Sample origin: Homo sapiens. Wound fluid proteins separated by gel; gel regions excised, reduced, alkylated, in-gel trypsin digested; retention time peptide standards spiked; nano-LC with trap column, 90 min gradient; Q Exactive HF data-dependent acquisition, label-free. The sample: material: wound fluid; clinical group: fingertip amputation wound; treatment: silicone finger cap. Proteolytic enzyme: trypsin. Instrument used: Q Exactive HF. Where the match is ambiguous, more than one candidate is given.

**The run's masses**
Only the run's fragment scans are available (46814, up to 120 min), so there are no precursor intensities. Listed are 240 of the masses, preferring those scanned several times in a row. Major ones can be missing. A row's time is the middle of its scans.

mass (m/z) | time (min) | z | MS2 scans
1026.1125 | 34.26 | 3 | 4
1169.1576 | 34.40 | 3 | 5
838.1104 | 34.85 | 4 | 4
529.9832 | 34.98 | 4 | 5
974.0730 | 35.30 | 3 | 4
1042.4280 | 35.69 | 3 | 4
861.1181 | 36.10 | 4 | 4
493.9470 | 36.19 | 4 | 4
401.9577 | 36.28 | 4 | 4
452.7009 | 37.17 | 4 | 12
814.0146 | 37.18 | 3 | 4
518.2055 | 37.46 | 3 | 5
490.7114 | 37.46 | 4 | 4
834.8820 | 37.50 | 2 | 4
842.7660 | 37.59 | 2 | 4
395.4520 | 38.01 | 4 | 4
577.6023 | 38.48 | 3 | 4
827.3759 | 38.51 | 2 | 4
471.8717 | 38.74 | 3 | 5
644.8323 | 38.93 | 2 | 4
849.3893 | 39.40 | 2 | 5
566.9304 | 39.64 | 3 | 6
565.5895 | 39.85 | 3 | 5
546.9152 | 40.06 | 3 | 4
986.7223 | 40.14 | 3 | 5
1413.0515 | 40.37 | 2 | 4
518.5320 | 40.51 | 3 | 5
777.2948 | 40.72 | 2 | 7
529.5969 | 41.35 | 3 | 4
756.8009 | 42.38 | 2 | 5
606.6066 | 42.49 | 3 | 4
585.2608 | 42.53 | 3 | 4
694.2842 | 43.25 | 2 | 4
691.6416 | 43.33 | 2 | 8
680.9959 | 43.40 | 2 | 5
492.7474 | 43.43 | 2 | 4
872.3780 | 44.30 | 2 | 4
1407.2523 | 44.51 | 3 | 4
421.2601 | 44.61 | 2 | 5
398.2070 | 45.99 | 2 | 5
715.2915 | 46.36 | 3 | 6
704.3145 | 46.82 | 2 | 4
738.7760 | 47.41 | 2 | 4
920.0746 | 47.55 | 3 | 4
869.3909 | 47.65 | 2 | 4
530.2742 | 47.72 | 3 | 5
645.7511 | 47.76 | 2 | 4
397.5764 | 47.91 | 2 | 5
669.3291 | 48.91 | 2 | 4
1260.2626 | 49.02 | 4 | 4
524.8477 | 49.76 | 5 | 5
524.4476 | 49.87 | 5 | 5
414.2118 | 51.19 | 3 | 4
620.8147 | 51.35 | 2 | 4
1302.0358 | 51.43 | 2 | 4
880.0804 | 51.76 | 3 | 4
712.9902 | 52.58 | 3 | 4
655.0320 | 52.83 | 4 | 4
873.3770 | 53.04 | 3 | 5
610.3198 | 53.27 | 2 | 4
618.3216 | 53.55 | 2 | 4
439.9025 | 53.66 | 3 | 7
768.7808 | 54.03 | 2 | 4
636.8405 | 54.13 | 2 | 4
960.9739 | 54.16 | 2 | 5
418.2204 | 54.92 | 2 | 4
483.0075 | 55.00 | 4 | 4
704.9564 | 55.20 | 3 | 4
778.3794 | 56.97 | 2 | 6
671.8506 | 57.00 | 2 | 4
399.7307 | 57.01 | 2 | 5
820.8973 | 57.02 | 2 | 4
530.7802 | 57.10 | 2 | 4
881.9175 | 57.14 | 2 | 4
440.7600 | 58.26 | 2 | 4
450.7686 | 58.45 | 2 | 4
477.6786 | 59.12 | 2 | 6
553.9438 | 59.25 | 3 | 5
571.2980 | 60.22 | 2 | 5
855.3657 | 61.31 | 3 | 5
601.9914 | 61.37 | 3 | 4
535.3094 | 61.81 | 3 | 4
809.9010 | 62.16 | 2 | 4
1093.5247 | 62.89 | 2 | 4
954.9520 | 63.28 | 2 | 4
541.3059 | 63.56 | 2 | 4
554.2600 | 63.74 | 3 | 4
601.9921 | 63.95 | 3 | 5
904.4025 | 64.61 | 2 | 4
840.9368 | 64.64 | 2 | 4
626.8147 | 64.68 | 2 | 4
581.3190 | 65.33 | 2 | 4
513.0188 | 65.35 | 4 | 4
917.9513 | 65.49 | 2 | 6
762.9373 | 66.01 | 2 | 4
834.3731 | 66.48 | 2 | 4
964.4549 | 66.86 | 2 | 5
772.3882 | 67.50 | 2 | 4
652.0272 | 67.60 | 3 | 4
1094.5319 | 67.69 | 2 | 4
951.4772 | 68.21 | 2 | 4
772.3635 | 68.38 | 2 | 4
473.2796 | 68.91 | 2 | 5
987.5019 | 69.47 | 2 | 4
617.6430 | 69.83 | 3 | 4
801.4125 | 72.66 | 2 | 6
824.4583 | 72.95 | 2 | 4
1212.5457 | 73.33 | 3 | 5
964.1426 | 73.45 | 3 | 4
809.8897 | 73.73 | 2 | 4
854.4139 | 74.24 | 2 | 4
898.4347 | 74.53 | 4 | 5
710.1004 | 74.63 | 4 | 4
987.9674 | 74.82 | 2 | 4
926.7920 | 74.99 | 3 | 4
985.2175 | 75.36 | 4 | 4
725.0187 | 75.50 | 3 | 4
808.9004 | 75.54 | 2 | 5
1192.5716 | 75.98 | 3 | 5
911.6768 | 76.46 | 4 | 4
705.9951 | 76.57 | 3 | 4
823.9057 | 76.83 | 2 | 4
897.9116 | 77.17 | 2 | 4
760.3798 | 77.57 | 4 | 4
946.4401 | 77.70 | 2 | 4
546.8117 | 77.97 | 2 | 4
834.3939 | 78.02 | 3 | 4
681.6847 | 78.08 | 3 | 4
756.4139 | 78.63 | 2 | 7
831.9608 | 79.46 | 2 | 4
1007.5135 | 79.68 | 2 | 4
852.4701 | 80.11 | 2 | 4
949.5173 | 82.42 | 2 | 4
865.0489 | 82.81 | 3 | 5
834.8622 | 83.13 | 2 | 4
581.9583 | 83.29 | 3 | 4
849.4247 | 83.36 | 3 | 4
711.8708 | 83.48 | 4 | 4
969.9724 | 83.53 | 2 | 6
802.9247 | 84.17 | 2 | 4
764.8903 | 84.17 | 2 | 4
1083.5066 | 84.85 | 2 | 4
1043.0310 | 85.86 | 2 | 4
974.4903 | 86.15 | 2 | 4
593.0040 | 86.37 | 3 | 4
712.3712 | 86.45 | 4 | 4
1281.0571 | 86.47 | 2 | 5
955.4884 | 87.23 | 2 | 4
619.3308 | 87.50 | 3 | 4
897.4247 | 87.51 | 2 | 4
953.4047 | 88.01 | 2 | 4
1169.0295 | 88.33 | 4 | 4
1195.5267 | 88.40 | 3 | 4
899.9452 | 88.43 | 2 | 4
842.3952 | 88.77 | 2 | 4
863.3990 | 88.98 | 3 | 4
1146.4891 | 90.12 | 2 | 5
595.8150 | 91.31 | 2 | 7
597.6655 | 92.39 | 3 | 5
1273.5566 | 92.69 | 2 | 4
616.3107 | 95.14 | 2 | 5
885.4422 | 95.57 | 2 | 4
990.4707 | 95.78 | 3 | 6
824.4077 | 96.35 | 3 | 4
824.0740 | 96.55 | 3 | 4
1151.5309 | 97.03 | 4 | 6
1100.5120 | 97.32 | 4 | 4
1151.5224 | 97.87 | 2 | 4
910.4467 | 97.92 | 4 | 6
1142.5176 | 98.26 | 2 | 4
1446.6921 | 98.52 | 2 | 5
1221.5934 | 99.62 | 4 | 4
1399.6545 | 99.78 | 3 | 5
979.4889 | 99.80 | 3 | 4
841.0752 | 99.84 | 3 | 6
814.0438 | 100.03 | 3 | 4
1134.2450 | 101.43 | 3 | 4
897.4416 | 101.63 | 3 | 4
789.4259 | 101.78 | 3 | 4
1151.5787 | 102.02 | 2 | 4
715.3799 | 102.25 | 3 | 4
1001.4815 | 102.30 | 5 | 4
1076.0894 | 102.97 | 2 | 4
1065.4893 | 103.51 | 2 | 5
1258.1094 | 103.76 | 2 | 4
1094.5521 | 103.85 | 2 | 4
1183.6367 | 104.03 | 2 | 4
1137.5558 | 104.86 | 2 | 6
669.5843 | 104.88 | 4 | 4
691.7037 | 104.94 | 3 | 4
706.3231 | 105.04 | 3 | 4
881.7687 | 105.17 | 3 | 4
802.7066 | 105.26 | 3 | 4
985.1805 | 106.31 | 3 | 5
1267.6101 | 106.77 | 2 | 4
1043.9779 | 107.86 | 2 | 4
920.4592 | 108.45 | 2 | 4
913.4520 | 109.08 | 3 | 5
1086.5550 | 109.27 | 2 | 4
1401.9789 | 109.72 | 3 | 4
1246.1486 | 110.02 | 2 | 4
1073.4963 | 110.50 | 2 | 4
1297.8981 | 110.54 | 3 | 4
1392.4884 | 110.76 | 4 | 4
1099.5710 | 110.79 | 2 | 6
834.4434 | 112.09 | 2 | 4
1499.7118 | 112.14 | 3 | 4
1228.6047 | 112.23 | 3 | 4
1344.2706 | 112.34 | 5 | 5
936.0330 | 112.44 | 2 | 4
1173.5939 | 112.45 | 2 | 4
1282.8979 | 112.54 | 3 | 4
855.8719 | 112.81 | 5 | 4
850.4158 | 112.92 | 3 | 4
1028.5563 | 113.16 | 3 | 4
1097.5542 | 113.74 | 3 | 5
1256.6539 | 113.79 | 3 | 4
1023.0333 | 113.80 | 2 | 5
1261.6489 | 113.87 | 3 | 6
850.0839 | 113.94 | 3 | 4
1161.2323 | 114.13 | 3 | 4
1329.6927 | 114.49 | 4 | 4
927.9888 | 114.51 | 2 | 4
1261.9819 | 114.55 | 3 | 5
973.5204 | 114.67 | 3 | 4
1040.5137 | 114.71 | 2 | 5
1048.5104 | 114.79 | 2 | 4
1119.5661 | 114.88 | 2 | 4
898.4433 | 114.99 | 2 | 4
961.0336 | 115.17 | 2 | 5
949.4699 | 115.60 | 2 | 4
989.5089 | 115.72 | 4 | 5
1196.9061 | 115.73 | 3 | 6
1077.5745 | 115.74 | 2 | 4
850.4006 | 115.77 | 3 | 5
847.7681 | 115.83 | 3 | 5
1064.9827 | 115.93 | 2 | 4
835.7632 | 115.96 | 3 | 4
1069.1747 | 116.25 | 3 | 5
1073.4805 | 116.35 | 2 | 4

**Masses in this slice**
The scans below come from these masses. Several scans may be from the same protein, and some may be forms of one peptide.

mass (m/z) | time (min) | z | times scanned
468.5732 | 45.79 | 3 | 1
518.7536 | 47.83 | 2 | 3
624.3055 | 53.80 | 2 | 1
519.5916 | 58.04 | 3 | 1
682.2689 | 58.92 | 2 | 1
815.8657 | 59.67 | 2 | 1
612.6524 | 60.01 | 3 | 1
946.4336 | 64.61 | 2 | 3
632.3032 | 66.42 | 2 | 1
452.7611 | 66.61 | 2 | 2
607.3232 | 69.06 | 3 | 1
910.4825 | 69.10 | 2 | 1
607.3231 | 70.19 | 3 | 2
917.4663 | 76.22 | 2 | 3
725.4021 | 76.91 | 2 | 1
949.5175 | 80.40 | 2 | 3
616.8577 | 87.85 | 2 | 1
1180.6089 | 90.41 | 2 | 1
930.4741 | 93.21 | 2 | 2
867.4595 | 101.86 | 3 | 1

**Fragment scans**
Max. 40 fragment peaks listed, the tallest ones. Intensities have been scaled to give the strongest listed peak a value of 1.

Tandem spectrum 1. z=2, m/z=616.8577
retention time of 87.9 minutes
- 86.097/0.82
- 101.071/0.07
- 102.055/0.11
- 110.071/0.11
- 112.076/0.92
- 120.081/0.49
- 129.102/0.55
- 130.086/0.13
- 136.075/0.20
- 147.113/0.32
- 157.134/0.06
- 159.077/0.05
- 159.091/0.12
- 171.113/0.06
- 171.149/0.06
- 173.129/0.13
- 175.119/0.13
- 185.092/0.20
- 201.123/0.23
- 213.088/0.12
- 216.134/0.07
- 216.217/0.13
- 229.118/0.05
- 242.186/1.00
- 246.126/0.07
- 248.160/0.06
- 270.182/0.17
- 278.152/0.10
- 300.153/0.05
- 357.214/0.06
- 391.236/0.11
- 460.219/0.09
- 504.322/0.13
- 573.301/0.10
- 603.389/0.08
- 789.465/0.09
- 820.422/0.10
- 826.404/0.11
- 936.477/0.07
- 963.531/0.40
Annotated peaks:
mz,ion
86.097,imm L/I
129.102,a1+
130.086,y1-NH3+
147.113,y1+
159.091,imm W
173.129,internal LS-CO
201.123,internal LS
242.186,a2+
270.182,b2+
278.152,y2+
357.214,b3+
391.236,y3+
460.219,internal SSWV
504.322,y4+
603.389,y5+
789.465,y6+
963.531,y8+
Best match: K[Formyl]LSSWVLLMK (fairly high, 85%)

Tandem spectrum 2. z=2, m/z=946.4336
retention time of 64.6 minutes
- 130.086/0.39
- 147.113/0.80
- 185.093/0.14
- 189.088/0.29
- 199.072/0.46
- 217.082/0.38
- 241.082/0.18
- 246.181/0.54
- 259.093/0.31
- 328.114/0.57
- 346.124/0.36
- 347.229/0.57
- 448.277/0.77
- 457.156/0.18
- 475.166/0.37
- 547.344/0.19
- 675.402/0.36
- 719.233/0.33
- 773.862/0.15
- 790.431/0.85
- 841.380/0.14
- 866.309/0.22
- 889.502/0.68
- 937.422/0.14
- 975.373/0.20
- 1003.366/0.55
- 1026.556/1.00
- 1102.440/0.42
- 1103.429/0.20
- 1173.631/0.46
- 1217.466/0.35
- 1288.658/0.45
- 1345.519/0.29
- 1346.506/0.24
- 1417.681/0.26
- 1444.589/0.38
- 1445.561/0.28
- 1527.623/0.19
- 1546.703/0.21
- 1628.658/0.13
Annotated peaks:
mz,ion
130.086,y1-NH3+
147.113,y1+
189.088,a2+
199.072,b2-H2O+
217.082,b2+
241.082,internal EE-H2O
246.181,y2+
259.093,internal EE
328.114,b3-H2O+
346.124,b3+
347.229,y3+
448.277,y4+
457.156,b4-H2O+
475.166,b4+
547.344,y5+
675.402,y6+
719.233,b6+
773.862,y13++
790.431,y7+
866.309,b7+
889.502,y8+
937.422,prec-H2O++
975.373,a8+
1003.366,b8+
1026.556,y9+
1102.440,b9+
1173.631,y10+
1217.466,b10+
1288.658,y11+
1345.519,b11+
1417.681,y12+
1444.589,b12+
1527.623,b13-H2O+
1628.658,b14-H2O+
Best match: DTEEEDFHVDQVTTVK (high, 99%)

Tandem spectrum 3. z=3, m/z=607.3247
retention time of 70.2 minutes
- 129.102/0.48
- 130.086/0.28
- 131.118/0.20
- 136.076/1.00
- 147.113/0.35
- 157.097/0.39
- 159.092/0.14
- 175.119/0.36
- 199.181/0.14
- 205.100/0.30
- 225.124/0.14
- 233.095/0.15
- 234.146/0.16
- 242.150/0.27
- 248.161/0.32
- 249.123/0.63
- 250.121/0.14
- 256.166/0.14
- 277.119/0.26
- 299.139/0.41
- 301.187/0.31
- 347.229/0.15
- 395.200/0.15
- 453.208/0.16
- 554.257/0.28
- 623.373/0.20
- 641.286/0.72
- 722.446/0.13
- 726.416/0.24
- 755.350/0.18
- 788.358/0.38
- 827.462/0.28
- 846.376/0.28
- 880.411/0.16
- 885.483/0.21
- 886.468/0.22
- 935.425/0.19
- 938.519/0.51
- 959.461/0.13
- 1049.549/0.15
Annotated peaks:
mz,ion
129.102,y1-H2O+
130.086,y1-NH3+
147.113,y1+
225.124,b2-NH3+
242.150,b2+
248.161,y2+
395.200,b3+
726.416,y6+
827.462,y7+
880.411,b7+
Best match: LQH[Oxidation]LENELTHDIITK (fairly high, 90%)

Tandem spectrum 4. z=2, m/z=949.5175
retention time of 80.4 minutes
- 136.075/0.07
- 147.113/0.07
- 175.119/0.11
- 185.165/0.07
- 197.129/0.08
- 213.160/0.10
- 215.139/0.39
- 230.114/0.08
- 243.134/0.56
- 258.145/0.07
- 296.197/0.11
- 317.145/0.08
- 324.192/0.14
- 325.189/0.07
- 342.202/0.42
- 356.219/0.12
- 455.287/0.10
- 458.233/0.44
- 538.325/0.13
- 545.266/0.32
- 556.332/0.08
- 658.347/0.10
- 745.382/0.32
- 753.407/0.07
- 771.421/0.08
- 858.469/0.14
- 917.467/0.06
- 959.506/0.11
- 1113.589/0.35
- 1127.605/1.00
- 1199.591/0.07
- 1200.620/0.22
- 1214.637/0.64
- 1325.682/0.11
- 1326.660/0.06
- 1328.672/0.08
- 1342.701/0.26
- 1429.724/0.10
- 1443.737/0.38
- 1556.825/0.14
Annotated peaks:
mz,ion
175.119,y1+
185.165,internal IV-CO
213.160,internal IV
215.139,a2+
230.114,internal TQ
243.134,b2+
317.145,internal TQS
324.192,b3-H2O+
342.202,b3+
455.287,b4+
458.233,y4+
538.325,b5-H2O+
545.266,y5+
556.332,b5+
658.347,y6+
745.382,y7+
753.407,b7-H2O+
771.421,b7+
858.469,y8+
959.506,y9+
1127.605,y11+
1214.637,y12+
1325.682,y13-NH3+
1342.701,y13+
1443.737,y14+
1556.825,y15+
Best match: EIVLTQSPATLSLSPGER (high, 99%)

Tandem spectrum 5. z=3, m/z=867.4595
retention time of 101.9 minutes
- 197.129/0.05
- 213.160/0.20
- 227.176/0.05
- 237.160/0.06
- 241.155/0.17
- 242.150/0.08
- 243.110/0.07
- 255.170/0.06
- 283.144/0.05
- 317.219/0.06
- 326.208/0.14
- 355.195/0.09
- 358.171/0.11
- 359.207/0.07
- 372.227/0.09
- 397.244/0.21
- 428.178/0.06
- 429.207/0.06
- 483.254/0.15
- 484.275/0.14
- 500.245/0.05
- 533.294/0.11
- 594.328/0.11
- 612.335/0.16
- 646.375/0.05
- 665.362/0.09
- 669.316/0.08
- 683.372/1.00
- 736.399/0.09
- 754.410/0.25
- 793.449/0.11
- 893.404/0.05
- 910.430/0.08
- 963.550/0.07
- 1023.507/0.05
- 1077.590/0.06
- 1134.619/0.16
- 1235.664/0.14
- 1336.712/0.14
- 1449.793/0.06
Annotated peaks:
mz,ion
213.160,a2+
241.155,b2+
317.219,y3+
355.195,b3+
428.178,internal QPDS
483.254,b4+
533.294,y5+
646.375,y6+
669.316,internal PDSQLQ
793.449,y7+
893.404,b8-NH3+
910.430,b8+
963.550,y9+
1023.507,b9+
1077.590,y10+
1134.619,y11+
1235.664,y12+
1336.712,y13+
1449.793,y14+
Best match: [Delta:H(2)C(2)]-TLNQPDSQLQLTTGNGLFLSEGLK (fairly high, 85%)

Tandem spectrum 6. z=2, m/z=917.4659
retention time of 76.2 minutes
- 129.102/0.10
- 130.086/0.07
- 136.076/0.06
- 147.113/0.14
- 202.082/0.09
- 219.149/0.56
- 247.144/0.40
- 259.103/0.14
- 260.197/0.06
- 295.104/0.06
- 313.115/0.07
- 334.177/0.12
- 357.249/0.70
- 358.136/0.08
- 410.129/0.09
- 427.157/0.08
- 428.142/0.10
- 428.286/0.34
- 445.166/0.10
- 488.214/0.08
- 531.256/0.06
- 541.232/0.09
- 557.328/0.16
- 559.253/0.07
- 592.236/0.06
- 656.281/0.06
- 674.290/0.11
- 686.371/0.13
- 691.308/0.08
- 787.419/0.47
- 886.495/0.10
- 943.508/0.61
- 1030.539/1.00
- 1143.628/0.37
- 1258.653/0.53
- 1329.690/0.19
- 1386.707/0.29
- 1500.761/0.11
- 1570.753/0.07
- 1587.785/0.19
Annotated peaks:
mz,ion
129.102,y1-H2O+
130.086,y1-NH3+
147.113,y1+
202.082,internal SN
219.149,a2+
247.144,b2+
259.103,internal SNG
260.197,y2+
334.177,b3+
357.249,y3+
358.136,internal NGAD
428.286,y4+
488.214,b5-NH3+
557.328,y5+
559.253,b6-NH3+
686.371,y6+
691.308,b7+
787.419,y7+
886.495,y8+
943.508,y9+
1030.539,y10+
1143.628,y11+
1258.653,y12+
1329.690,y13+
1386.707,y14+
1500.761,y15+
1570.753,y16-NH3+
1587.785,y16+
Best match: VFSNGADLSGVTEEAPLK (high, 99%)

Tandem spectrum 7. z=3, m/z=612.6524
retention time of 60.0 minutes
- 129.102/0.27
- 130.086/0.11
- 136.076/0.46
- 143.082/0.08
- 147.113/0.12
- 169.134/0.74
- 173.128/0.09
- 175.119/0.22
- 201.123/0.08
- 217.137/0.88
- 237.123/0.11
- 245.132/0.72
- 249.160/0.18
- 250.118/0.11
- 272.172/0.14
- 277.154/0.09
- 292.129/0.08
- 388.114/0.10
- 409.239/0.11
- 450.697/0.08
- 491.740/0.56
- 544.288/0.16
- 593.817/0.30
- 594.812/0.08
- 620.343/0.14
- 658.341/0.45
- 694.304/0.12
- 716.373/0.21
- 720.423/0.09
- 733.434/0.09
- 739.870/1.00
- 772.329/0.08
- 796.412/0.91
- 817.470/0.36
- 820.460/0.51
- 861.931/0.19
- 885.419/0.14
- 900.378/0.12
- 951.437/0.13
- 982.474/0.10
Annotated peaks:
mz,ion
136.076,imm Y
175.119,y1+
217.137,a2+
245.132,b2+
249.160,internal IY-CO
277.154,internal IY
544.288,y10++
593.817,y11++
658.341,y12++
716.373,y7+
739.870,y13++
796.412,y14++
861.931,y15++
Best match: LMIYEVSNR[Methyl]PSGVSNR (fairly high, 85%)

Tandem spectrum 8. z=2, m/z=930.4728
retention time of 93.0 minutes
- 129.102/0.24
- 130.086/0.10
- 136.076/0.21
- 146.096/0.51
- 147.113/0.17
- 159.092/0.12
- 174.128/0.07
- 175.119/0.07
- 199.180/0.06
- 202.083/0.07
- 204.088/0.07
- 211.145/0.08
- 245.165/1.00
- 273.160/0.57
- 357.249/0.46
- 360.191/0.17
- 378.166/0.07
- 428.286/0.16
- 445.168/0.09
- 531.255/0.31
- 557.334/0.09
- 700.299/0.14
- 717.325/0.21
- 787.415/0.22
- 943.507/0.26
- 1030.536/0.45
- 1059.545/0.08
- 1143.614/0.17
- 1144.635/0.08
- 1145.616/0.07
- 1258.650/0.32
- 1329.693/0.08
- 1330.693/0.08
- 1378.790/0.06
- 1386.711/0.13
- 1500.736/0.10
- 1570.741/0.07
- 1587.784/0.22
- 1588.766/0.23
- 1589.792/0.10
Compared with scan 6, this peptide measures about 26.01 Da heavier. The peaks in common include scan 6's y9+, y10+, y11+, y12+, y13+, y14+, y15+ and y16+. Shifted by that mass: that scan's b2+ to 273.160, b3+ to 360.191, b7+ to 717.325.
Annotated peaks:
mz,ion
129.102,y1-H2O+
130.086,y1-NH3+
147.113,y1+
202.083,internal SN
211.145,internal PL
245.165,a2+
273.160,b2+
357.249,y3+
360.191,b3+
428.286,y4+
531.255,b5+
557.334,y5+
700.299,b7-NH3+
717.325,b7+
787.415,y7+
943.507,y9+
1030.536,y10+
1143.614,y11+
1258.650,y12+
1329.693,y13+
1330.693,y13+ isotope
1386.711,y14+
1500.736,y15+
1570.741,y16-NH3+
1587.784,y16+
Best match: [Delta:H(2)C(2)]-VFSNGADLSGVTEEAPLK (medium, 70%)

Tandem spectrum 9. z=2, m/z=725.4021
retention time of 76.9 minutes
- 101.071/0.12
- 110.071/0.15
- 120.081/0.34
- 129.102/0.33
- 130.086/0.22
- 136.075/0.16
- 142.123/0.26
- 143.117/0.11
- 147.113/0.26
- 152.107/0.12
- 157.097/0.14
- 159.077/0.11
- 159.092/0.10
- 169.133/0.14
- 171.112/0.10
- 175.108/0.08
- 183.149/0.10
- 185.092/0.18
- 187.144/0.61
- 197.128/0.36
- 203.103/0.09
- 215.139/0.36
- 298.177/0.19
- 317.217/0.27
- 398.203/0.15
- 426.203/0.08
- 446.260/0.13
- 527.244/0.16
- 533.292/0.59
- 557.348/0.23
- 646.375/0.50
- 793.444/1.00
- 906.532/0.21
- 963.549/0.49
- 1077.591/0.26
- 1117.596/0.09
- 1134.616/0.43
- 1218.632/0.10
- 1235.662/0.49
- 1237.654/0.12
Against scan 5, this peptide measures about 1150.57 Da lighter. Shared peaks include that scan's y3+, y5+, y6+, y7+, y9+, y10+, y11+ and y12+.
Annotated peaks:
mz,ion
120.081,imm F
129.102,y1-H2O+
130.086,y1-NH3+
143.117,internal GL-CO
147.113,y1+
159.077,internal TG
171.112,internal GL
175.108,internal TT-CO
185.092,internal TT-H2O
187.144,a2+
197.128,b2-H2O+
203.103,internal TT
215.139,b2+
298.177,b3-H2O+
317.217,y3+
446.260,y4+
527.244,b6-NH3+
533.292,y5+
646.375,y6+
793.444,y7+
906.532,y8+
963.549,y9+
1077.591,y10+
1117.596,y11-NH3+
1134.616,y11+
1218.632,y12-NH3+
1235.662,y12+
Best match: LTTGNGLFLSEGLK (high, 99%)

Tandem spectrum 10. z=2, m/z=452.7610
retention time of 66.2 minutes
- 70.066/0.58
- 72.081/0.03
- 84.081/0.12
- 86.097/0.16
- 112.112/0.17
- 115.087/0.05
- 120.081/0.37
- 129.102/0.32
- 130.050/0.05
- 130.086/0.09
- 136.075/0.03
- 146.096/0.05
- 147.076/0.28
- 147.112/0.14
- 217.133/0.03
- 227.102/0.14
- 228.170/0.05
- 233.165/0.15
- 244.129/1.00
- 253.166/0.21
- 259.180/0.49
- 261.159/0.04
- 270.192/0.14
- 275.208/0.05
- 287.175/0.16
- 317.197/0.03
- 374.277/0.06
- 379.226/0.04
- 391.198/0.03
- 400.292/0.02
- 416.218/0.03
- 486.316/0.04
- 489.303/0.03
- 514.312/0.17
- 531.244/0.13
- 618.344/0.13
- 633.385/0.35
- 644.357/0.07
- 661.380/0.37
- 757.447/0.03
Annotated peaks: none made
Best match: unassigned

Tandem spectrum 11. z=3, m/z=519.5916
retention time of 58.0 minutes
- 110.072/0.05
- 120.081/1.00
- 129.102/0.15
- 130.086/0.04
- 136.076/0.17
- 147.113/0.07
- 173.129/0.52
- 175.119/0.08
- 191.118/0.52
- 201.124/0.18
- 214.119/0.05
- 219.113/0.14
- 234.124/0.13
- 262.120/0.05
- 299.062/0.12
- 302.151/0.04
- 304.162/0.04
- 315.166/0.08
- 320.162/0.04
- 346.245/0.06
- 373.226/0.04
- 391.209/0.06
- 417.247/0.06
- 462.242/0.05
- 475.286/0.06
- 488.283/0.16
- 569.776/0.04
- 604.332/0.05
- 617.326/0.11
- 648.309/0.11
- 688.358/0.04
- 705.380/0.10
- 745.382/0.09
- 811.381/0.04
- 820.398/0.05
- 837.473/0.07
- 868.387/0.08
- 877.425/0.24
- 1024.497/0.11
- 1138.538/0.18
Annotated peaks:
mz,ion
120.081,imm F
129.102,y1-H2O+
130.086,y1-NH3+
147.113,y1+
173.129,internal TV-CO
191.118,a2+
201.124,internal TV
214.119,internal VN
219.113,b2+
234.124,internal NF-CO
262.120,internal NF
302.151,b3-H2O+
315.166,internal TVN
320.162,b3+
346.245,y3+
475.286,y4+
569.776,y10++
604.332,y5+
688.358,y6-NH3+
705.380,y6+
820.398,y7+
877.425,y8+
1024.497,y9+
1138.538,y10+
Best match: AFTVNFGDTEEAKK (high, 99%)

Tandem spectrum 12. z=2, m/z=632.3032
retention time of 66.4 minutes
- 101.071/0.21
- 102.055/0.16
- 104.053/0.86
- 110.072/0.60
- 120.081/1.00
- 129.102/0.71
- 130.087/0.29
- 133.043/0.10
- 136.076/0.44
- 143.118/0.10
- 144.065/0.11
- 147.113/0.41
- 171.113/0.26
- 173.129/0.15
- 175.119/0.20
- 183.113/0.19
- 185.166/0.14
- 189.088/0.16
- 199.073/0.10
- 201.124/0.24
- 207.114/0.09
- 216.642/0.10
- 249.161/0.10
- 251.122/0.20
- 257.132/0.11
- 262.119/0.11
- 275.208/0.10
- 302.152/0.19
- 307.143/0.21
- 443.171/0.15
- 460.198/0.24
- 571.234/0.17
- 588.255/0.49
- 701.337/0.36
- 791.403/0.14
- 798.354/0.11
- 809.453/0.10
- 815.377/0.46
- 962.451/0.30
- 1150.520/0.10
Annotated peaks:
mz,ion
101.071,imm Q
104.053,imm M
110.072,imm H
120.081,imm F
129.102,y1-H2O+
130.087,y1-NH3+
133.043,imm C(cam)
143.118,a2+
147.113,y1+
171.113,b2+
262.119,internal FN
302.152,b3+
307.143,y2+
443.171,y3-NH3+
460.198,y3+
571.234,y4-NH3+
588.255,y4+
701.337,y5+
798.354,y6-NH3+
815.377,y6+
962.451,y7+
1150.520,y9+
Best match: LGMFNIQH[Oxidation]C[Carbamidomethyl]K (fairly high, 90%)

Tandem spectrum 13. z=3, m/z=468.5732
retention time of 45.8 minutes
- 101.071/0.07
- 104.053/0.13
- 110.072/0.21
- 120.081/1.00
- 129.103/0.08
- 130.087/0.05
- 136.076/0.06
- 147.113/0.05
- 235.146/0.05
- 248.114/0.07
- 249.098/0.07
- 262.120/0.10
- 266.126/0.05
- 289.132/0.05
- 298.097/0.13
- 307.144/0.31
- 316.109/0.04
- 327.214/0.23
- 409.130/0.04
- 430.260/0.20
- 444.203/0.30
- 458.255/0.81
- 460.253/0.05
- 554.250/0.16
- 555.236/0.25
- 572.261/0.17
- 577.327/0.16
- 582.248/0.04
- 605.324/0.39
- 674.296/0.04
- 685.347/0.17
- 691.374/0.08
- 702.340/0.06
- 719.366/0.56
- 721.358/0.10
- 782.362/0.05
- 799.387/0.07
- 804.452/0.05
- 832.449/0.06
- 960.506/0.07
Annotated peaks:
mz,ion
101.071,imm Q
104.053,imm M
110.072,imm H
120.081,imm F
129.103,y1-H2O+
130.087,y1-NH3+
147.113,y1+
262.120,internal FN
266.126,internal QH
289.132,y2-H2O+
298.097,internal HC[Carbamidomethyl]
307.144,y2+
327.214,b3+
430.260,a4+
444.203,y3+
458.255,b4+
554.250,y4-H2O+
555.236,y4-NH3+
572.261,y4+
577.327,a5+
605.324,b5+
685.347,y5+
691.374,a6+
702.340,b6-NH3+
719.366,b6+
782.362,y6-NH3+
799.387,y6+
804.452,a7+
832.449,b7+
960.506,b8+
Best match: RLGMFNIQHC[Carbamidomethyl]K (high, 99%)

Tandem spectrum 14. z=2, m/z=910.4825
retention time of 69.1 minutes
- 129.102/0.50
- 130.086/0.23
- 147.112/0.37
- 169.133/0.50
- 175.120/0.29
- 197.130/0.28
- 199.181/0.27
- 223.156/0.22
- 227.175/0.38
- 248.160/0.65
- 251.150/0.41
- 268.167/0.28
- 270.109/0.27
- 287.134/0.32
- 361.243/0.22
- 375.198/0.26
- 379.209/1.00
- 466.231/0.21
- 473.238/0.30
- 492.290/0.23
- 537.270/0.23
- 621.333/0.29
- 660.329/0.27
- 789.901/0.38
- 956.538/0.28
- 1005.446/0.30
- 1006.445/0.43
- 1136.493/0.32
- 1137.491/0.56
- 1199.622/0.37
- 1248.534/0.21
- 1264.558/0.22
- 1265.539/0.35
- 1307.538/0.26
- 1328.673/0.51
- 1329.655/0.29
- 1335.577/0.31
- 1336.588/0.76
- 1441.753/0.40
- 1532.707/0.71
Annotated peaks:
mz,ion
129.102,y1-H2O+
130.086,y1-NH3+
147.112,y1+
248.160,y2+
361.243,y3+
379.209,b3+
492.290,b4+
621.333,b5+
789.901,y13++
956.538,y8+
1199.622,y10+
1328.673,y11+
1441.753,y12+
Best match: LQHLENELTH[Oxidation]DIITK (medium, 70%)

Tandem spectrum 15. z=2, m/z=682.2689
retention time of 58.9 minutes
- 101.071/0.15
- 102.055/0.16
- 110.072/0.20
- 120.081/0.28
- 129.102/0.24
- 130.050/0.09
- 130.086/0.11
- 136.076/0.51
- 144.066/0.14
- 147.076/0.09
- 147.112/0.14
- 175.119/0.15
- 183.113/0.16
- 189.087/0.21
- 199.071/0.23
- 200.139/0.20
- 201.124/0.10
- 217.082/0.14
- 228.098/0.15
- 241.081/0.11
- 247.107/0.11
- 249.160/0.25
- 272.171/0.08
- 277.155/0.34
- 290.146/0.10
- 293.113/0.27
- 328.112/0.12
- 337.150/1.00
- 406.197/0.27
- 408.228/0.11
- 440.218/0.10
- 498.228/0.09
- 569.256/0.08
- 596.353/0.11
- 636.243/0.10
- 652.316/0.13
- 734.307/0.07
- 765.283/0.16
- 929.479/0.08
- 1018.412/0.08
Against scan 2, the neutral mass is about 528.33 Da lighter. The peaks in common include that scan's b2+. Shifted by that mass: that scan's y6+ to 147.076 (y1+ here), y9+ to 498.228 (y4+ here).
Annotated peaks:
mz,ion
101.071,imm Q
102.055,imm E
110.072,imm H
120.081,imm F
130.050,y1-NH3+
147.076,y1+
189.087,a2+
199.071,b2-H2O+
217.082,b2+
328.112,b3-H2O+
498.228,y4+
1018.412,y8+
Best match: DTEEEDFHVDQ (fairly high, 85%)

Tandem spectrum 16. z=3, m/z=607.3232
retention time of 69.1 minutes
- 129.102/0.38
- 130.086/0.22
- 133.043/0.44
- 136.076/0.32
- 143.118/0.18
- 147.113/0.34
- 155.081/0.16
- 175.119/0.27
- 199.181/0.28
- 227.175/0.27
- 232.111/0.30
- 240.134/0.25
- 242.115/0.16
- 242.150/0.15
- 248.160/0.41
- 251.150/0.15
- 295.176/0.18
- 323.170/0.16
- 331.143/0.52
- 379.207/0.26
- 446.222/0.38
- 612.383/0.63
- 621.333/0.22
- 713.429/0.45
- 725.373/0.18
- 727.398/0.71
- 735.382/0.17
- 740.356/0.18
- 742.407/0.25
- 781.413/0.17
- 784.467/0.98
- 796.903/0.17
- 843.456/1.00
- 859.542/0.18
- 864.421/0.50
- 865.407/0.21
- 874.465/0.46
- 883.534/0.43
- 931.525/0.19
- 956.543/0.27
Same precursor as scan 3. A modification may sit on another residue here, which would move the fragments between the two sites. Shared peaks include that scan's b2+, y1+ and y2+.
Annotated peaks:
mz,ion
129.102,y1-H2O+
130.086,y1-NH3+
147.113,y1+
242.150,b2+
248.160,y2+
379.207,b3+
621.333,b5+
735.382,b6+
742.407,y6+
843.456,y7+
864.421,b7+
956.543,y8+
Best match: LQHLENELTH[Oxidation]DIITK (medium, 70%)

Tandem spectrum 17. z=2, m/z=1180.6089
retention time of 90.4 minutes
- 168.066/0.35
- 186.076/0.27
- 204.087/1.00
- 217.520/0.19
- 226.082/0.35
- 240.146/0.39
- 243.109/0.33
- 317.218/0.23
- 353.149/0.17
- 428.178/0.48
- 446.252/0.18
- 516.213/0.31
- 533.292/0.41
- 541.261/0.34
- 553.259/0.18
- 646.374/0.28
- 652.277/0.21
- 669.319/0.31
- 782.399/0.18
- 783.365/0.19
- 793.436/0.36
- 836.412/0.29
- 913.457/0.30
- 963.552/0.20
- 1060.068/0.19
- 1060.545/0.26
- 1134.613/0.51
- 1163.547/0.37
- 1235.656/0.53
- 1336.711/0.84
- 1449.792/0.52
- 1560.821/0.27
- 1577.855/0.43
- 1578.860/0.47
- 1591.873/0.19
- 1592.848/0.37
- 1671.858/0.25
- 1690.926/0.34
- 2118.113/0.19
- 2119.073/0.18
Against scan 9, the neutral mass is about 910.41 Da heavier. Shared peaks include that scan's y3+, y5+, y6+, y7+, y9+, y11+ and y12+.
Annotated peaks:
mz,ion
226.082,b2-NH3+
243.109,b2+
317.218,y3+
428.178,internal QPDS
533.292,y5+
541.261,internal PDSQL
646.374,y6+
652.277,b6-H2O+
669.319,internal PDSQLQ
783.365,b7+
793.436,y7+
963.552,y9+
1134.613,y11+
1235.656,y12+
1336.711,y13+
1449.792,y14+
1560.821,y15-NH3+
1577.855,y15+
1578.860,y15+ isotope
1690.926,y16+
2118.113,y20+
Best match: NQPDSQLQLTTGNGLFLSEGLK (high, 99%)

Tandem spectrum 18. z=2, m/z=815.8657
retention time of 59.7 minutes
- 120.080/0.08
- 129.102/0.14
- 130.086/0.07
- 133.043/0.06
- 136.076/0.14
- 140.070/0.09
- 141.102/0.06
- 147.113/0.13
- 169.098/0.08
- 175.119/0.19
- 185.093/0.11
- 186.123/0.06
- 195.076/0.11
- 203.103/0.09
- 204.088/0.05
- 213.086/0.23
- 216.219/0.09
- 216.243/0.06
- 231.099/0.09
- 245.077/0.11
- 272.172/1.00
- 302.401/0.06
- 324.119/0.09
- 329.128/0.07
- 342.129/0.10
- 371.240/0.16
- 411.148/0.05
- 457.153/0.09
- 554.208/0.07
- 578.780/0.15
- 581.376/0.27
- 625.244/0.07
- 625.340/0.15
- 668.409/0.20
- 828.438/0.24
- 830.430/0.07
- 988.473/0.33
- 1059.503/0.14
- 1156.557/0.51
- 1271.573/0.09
Annotated peaks:
mz,ion
133.043,imm C(cam)
141.102,internal PA-CO
169.098,internal PA
175.119,y1+
185.093,internal SP
203.103,a2+
213.086,b2-H2O+
231.099,b2+
245.077,internal ED
272.172,y2+
329.128,internal PAC[Carbamidomethyl]
342.129,b3-H2O+
371.240,y3+
457.153,b4-H2O+
554.208,b5-H2O+
578.780,y10++
581.376,y5+
625.244,b6-H2O+
668.409,y6+
828.438,y7+
988.473,y8+
1059.503,y9+
1156.557,y10+
Best match: ETEDPAC[Carbamidomethyl]C[Carbamidomethyl]SPIVPR (high, 99%)

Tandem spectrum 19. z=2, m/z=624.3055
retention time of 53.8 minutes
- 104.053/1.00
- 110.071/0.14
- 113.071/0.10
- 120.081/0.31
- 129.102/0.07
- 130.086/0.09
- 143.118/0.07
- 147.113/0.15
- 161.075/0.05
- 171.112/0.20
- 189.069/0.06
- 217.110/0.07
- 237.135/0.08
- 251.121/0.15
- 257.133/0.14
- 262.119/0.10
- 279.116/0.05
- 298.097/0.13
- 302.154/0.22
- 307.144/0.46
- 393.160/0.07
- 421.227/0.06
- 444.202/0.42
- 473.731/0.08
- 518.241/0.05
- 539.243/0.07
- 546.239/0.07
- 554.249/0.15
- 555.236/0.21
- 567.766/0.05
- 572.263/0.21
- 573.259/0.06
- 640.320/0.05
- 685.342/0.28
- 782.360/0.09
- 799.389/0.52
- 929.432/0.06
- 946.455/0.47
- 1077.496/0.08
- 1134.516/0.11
Relative to scan 12, the neutral mass is about 16.00 Da lighter. Recurring here: that scan's b2+, b3+, y1+ and y2+. Moved by the same mass: scan 12's y3+ to 444.202, y4+ to 572.263, y5+ to 685.342, y6+ to 799.389, y7+ to 946.455.
Annotated peaks:
mz,ion
104.053,imm M
110.071,imm H
120.081,imm F
129.102,y1-H2O+
130.086,y1-NH3+
143.118,a2+
147.113,y1+
161.075,internal GM-CO
171.112,b2+
189.069,internal GM
251.121,internal MF-CO
262.119,internal FN
279.116,internal MF
298.097,internal HC[Carbamidomethyl]
302.154,b3+
307.144,y2+
393.160,internal MFN
444.202,y3+
473.731,y7++
539.243,internal IQHC[Carbamidomethyl]
546.239,b5-NH3+
554.249,y4-H2O+
555.236,y4-NH3+
567.766,y9++
572.263,y4+
685.342,y5+
782.360,y6-NH3+
799.389,y6+
929.432,y7-NH3+
946.455,y7+
1077.496,y8+
1134.516,y9+
Best match: LGMFNIQHC[Carbamidomethyl]K (high, 99%)

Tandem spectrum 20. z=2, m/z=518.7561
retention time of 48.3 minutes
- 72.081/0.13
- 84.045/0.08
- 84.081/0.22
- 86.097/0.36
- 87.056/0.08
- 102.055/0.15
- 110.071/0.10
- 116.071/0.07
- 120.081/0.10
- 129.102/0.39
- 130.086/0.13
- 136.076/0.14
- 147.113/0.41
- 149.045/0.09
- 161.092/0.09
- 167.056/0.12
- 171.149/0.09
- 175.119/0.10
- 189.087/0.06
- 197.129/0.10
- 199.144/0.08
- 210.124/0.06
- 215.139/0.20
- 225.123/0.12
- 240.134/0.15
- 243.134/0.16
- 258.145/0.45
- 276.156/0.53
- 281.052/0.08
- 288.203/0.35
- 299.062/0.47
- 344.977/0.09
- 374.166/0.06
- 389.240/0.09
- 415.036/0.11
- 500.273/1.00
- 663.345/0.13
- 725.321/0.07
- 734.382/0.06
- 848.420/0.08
Annotated peaks:
mz,ion
86.097,imm L/I
87.056,imm N
136.076,imm Y
161.092,a2+
175.119,y1+
189.087,b2+
288.203,y2+
374.166,b4+
663.345,y5+
734.382,y6+
848.420,y7+
Best match: STNAYPDLR (fairly high, 95%)

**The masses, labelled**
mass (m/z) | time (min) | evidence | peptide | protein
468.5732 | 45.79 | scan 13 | RLGMFNIQHC[Carbamidomethyl]K | SERPINA1
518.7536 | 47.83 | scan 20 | STNAYPDLR | PROS1
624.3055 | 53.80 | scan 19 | LGMFNIQHC[Carbamidomethyl]K | SERPINA1
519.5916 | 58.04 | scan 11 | AFTVNFGDTEEAKK | SERPINA1
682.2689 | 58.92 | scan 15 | DTEEEDFHVDQ | SERPINA1
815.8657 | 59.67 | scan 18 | ETEDPAC[Carbamidomethyl]C[Carbamidomethyl]SPIVPR | PGLYRP1
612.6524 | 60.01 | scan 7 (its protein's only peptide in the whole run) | LMIYEVSNR[Methyl]PSGVSNR | IGLV2-14 (rests on one peptide)
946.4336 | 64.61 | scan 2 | DTEEEDFHVDQVTTVK | SERPINA1
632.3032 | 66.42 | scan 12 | LGMFNIQH[Oxidation]C[Carbamidomethyl]K | SERPINA1
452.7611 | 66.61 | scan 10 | no label | -
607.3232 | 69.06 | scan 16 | LQHLENELTH[Oxidation]DIITK (uncertain) | SERPINA1, if the peptide is right
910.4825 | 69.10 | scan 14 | LQHLENELTH[Oxidation]DIITK (uncertain) | SERPINA1, if the peptide is right
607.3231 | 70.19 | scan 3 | LQH[Oxidation]LENELTHDIITK | SERPINA1
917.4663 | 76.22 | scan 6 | VFSNGADLSGVTEEAPLK | SERPINA1
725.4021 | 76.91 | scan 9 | LTTGNGLFLSEGLK | SERPINA1
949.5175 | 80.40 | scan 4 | EIVLTQSPATLSLSPGER | IGKV3-11 (or a close relative)
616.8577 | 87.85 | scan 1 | K[Formyl]LSSWVLLMK | SERPINA1
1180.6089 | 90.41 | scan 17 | NQPDSQLQLTTGNGLFLSEGLK | SERPINA1
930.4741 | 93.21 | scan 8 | [Delta:H(2)C(2)]-VFSNGADLSGVTEEAPLK (uncertain) | SERPINA1, if the peptide is right
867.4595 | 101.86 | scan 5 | [Delta:H(2)C(2)]-TLNQPDSQLQLTTGNGLFLSEGLK | SERPINA1

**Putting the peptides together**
- Scans 1, 2, 3, 5, 6, 9, 11, 12, 13, 15, 17 and 19: 11 peptides of Alpha-1-antitrypsin (SERPINA1, P01009). These scans cover residues 126-149, 166-179, 226-241, 247-267, 284-298 and 335-352 of its 418 residues. Scans 8, 14 and 16 may belong here too.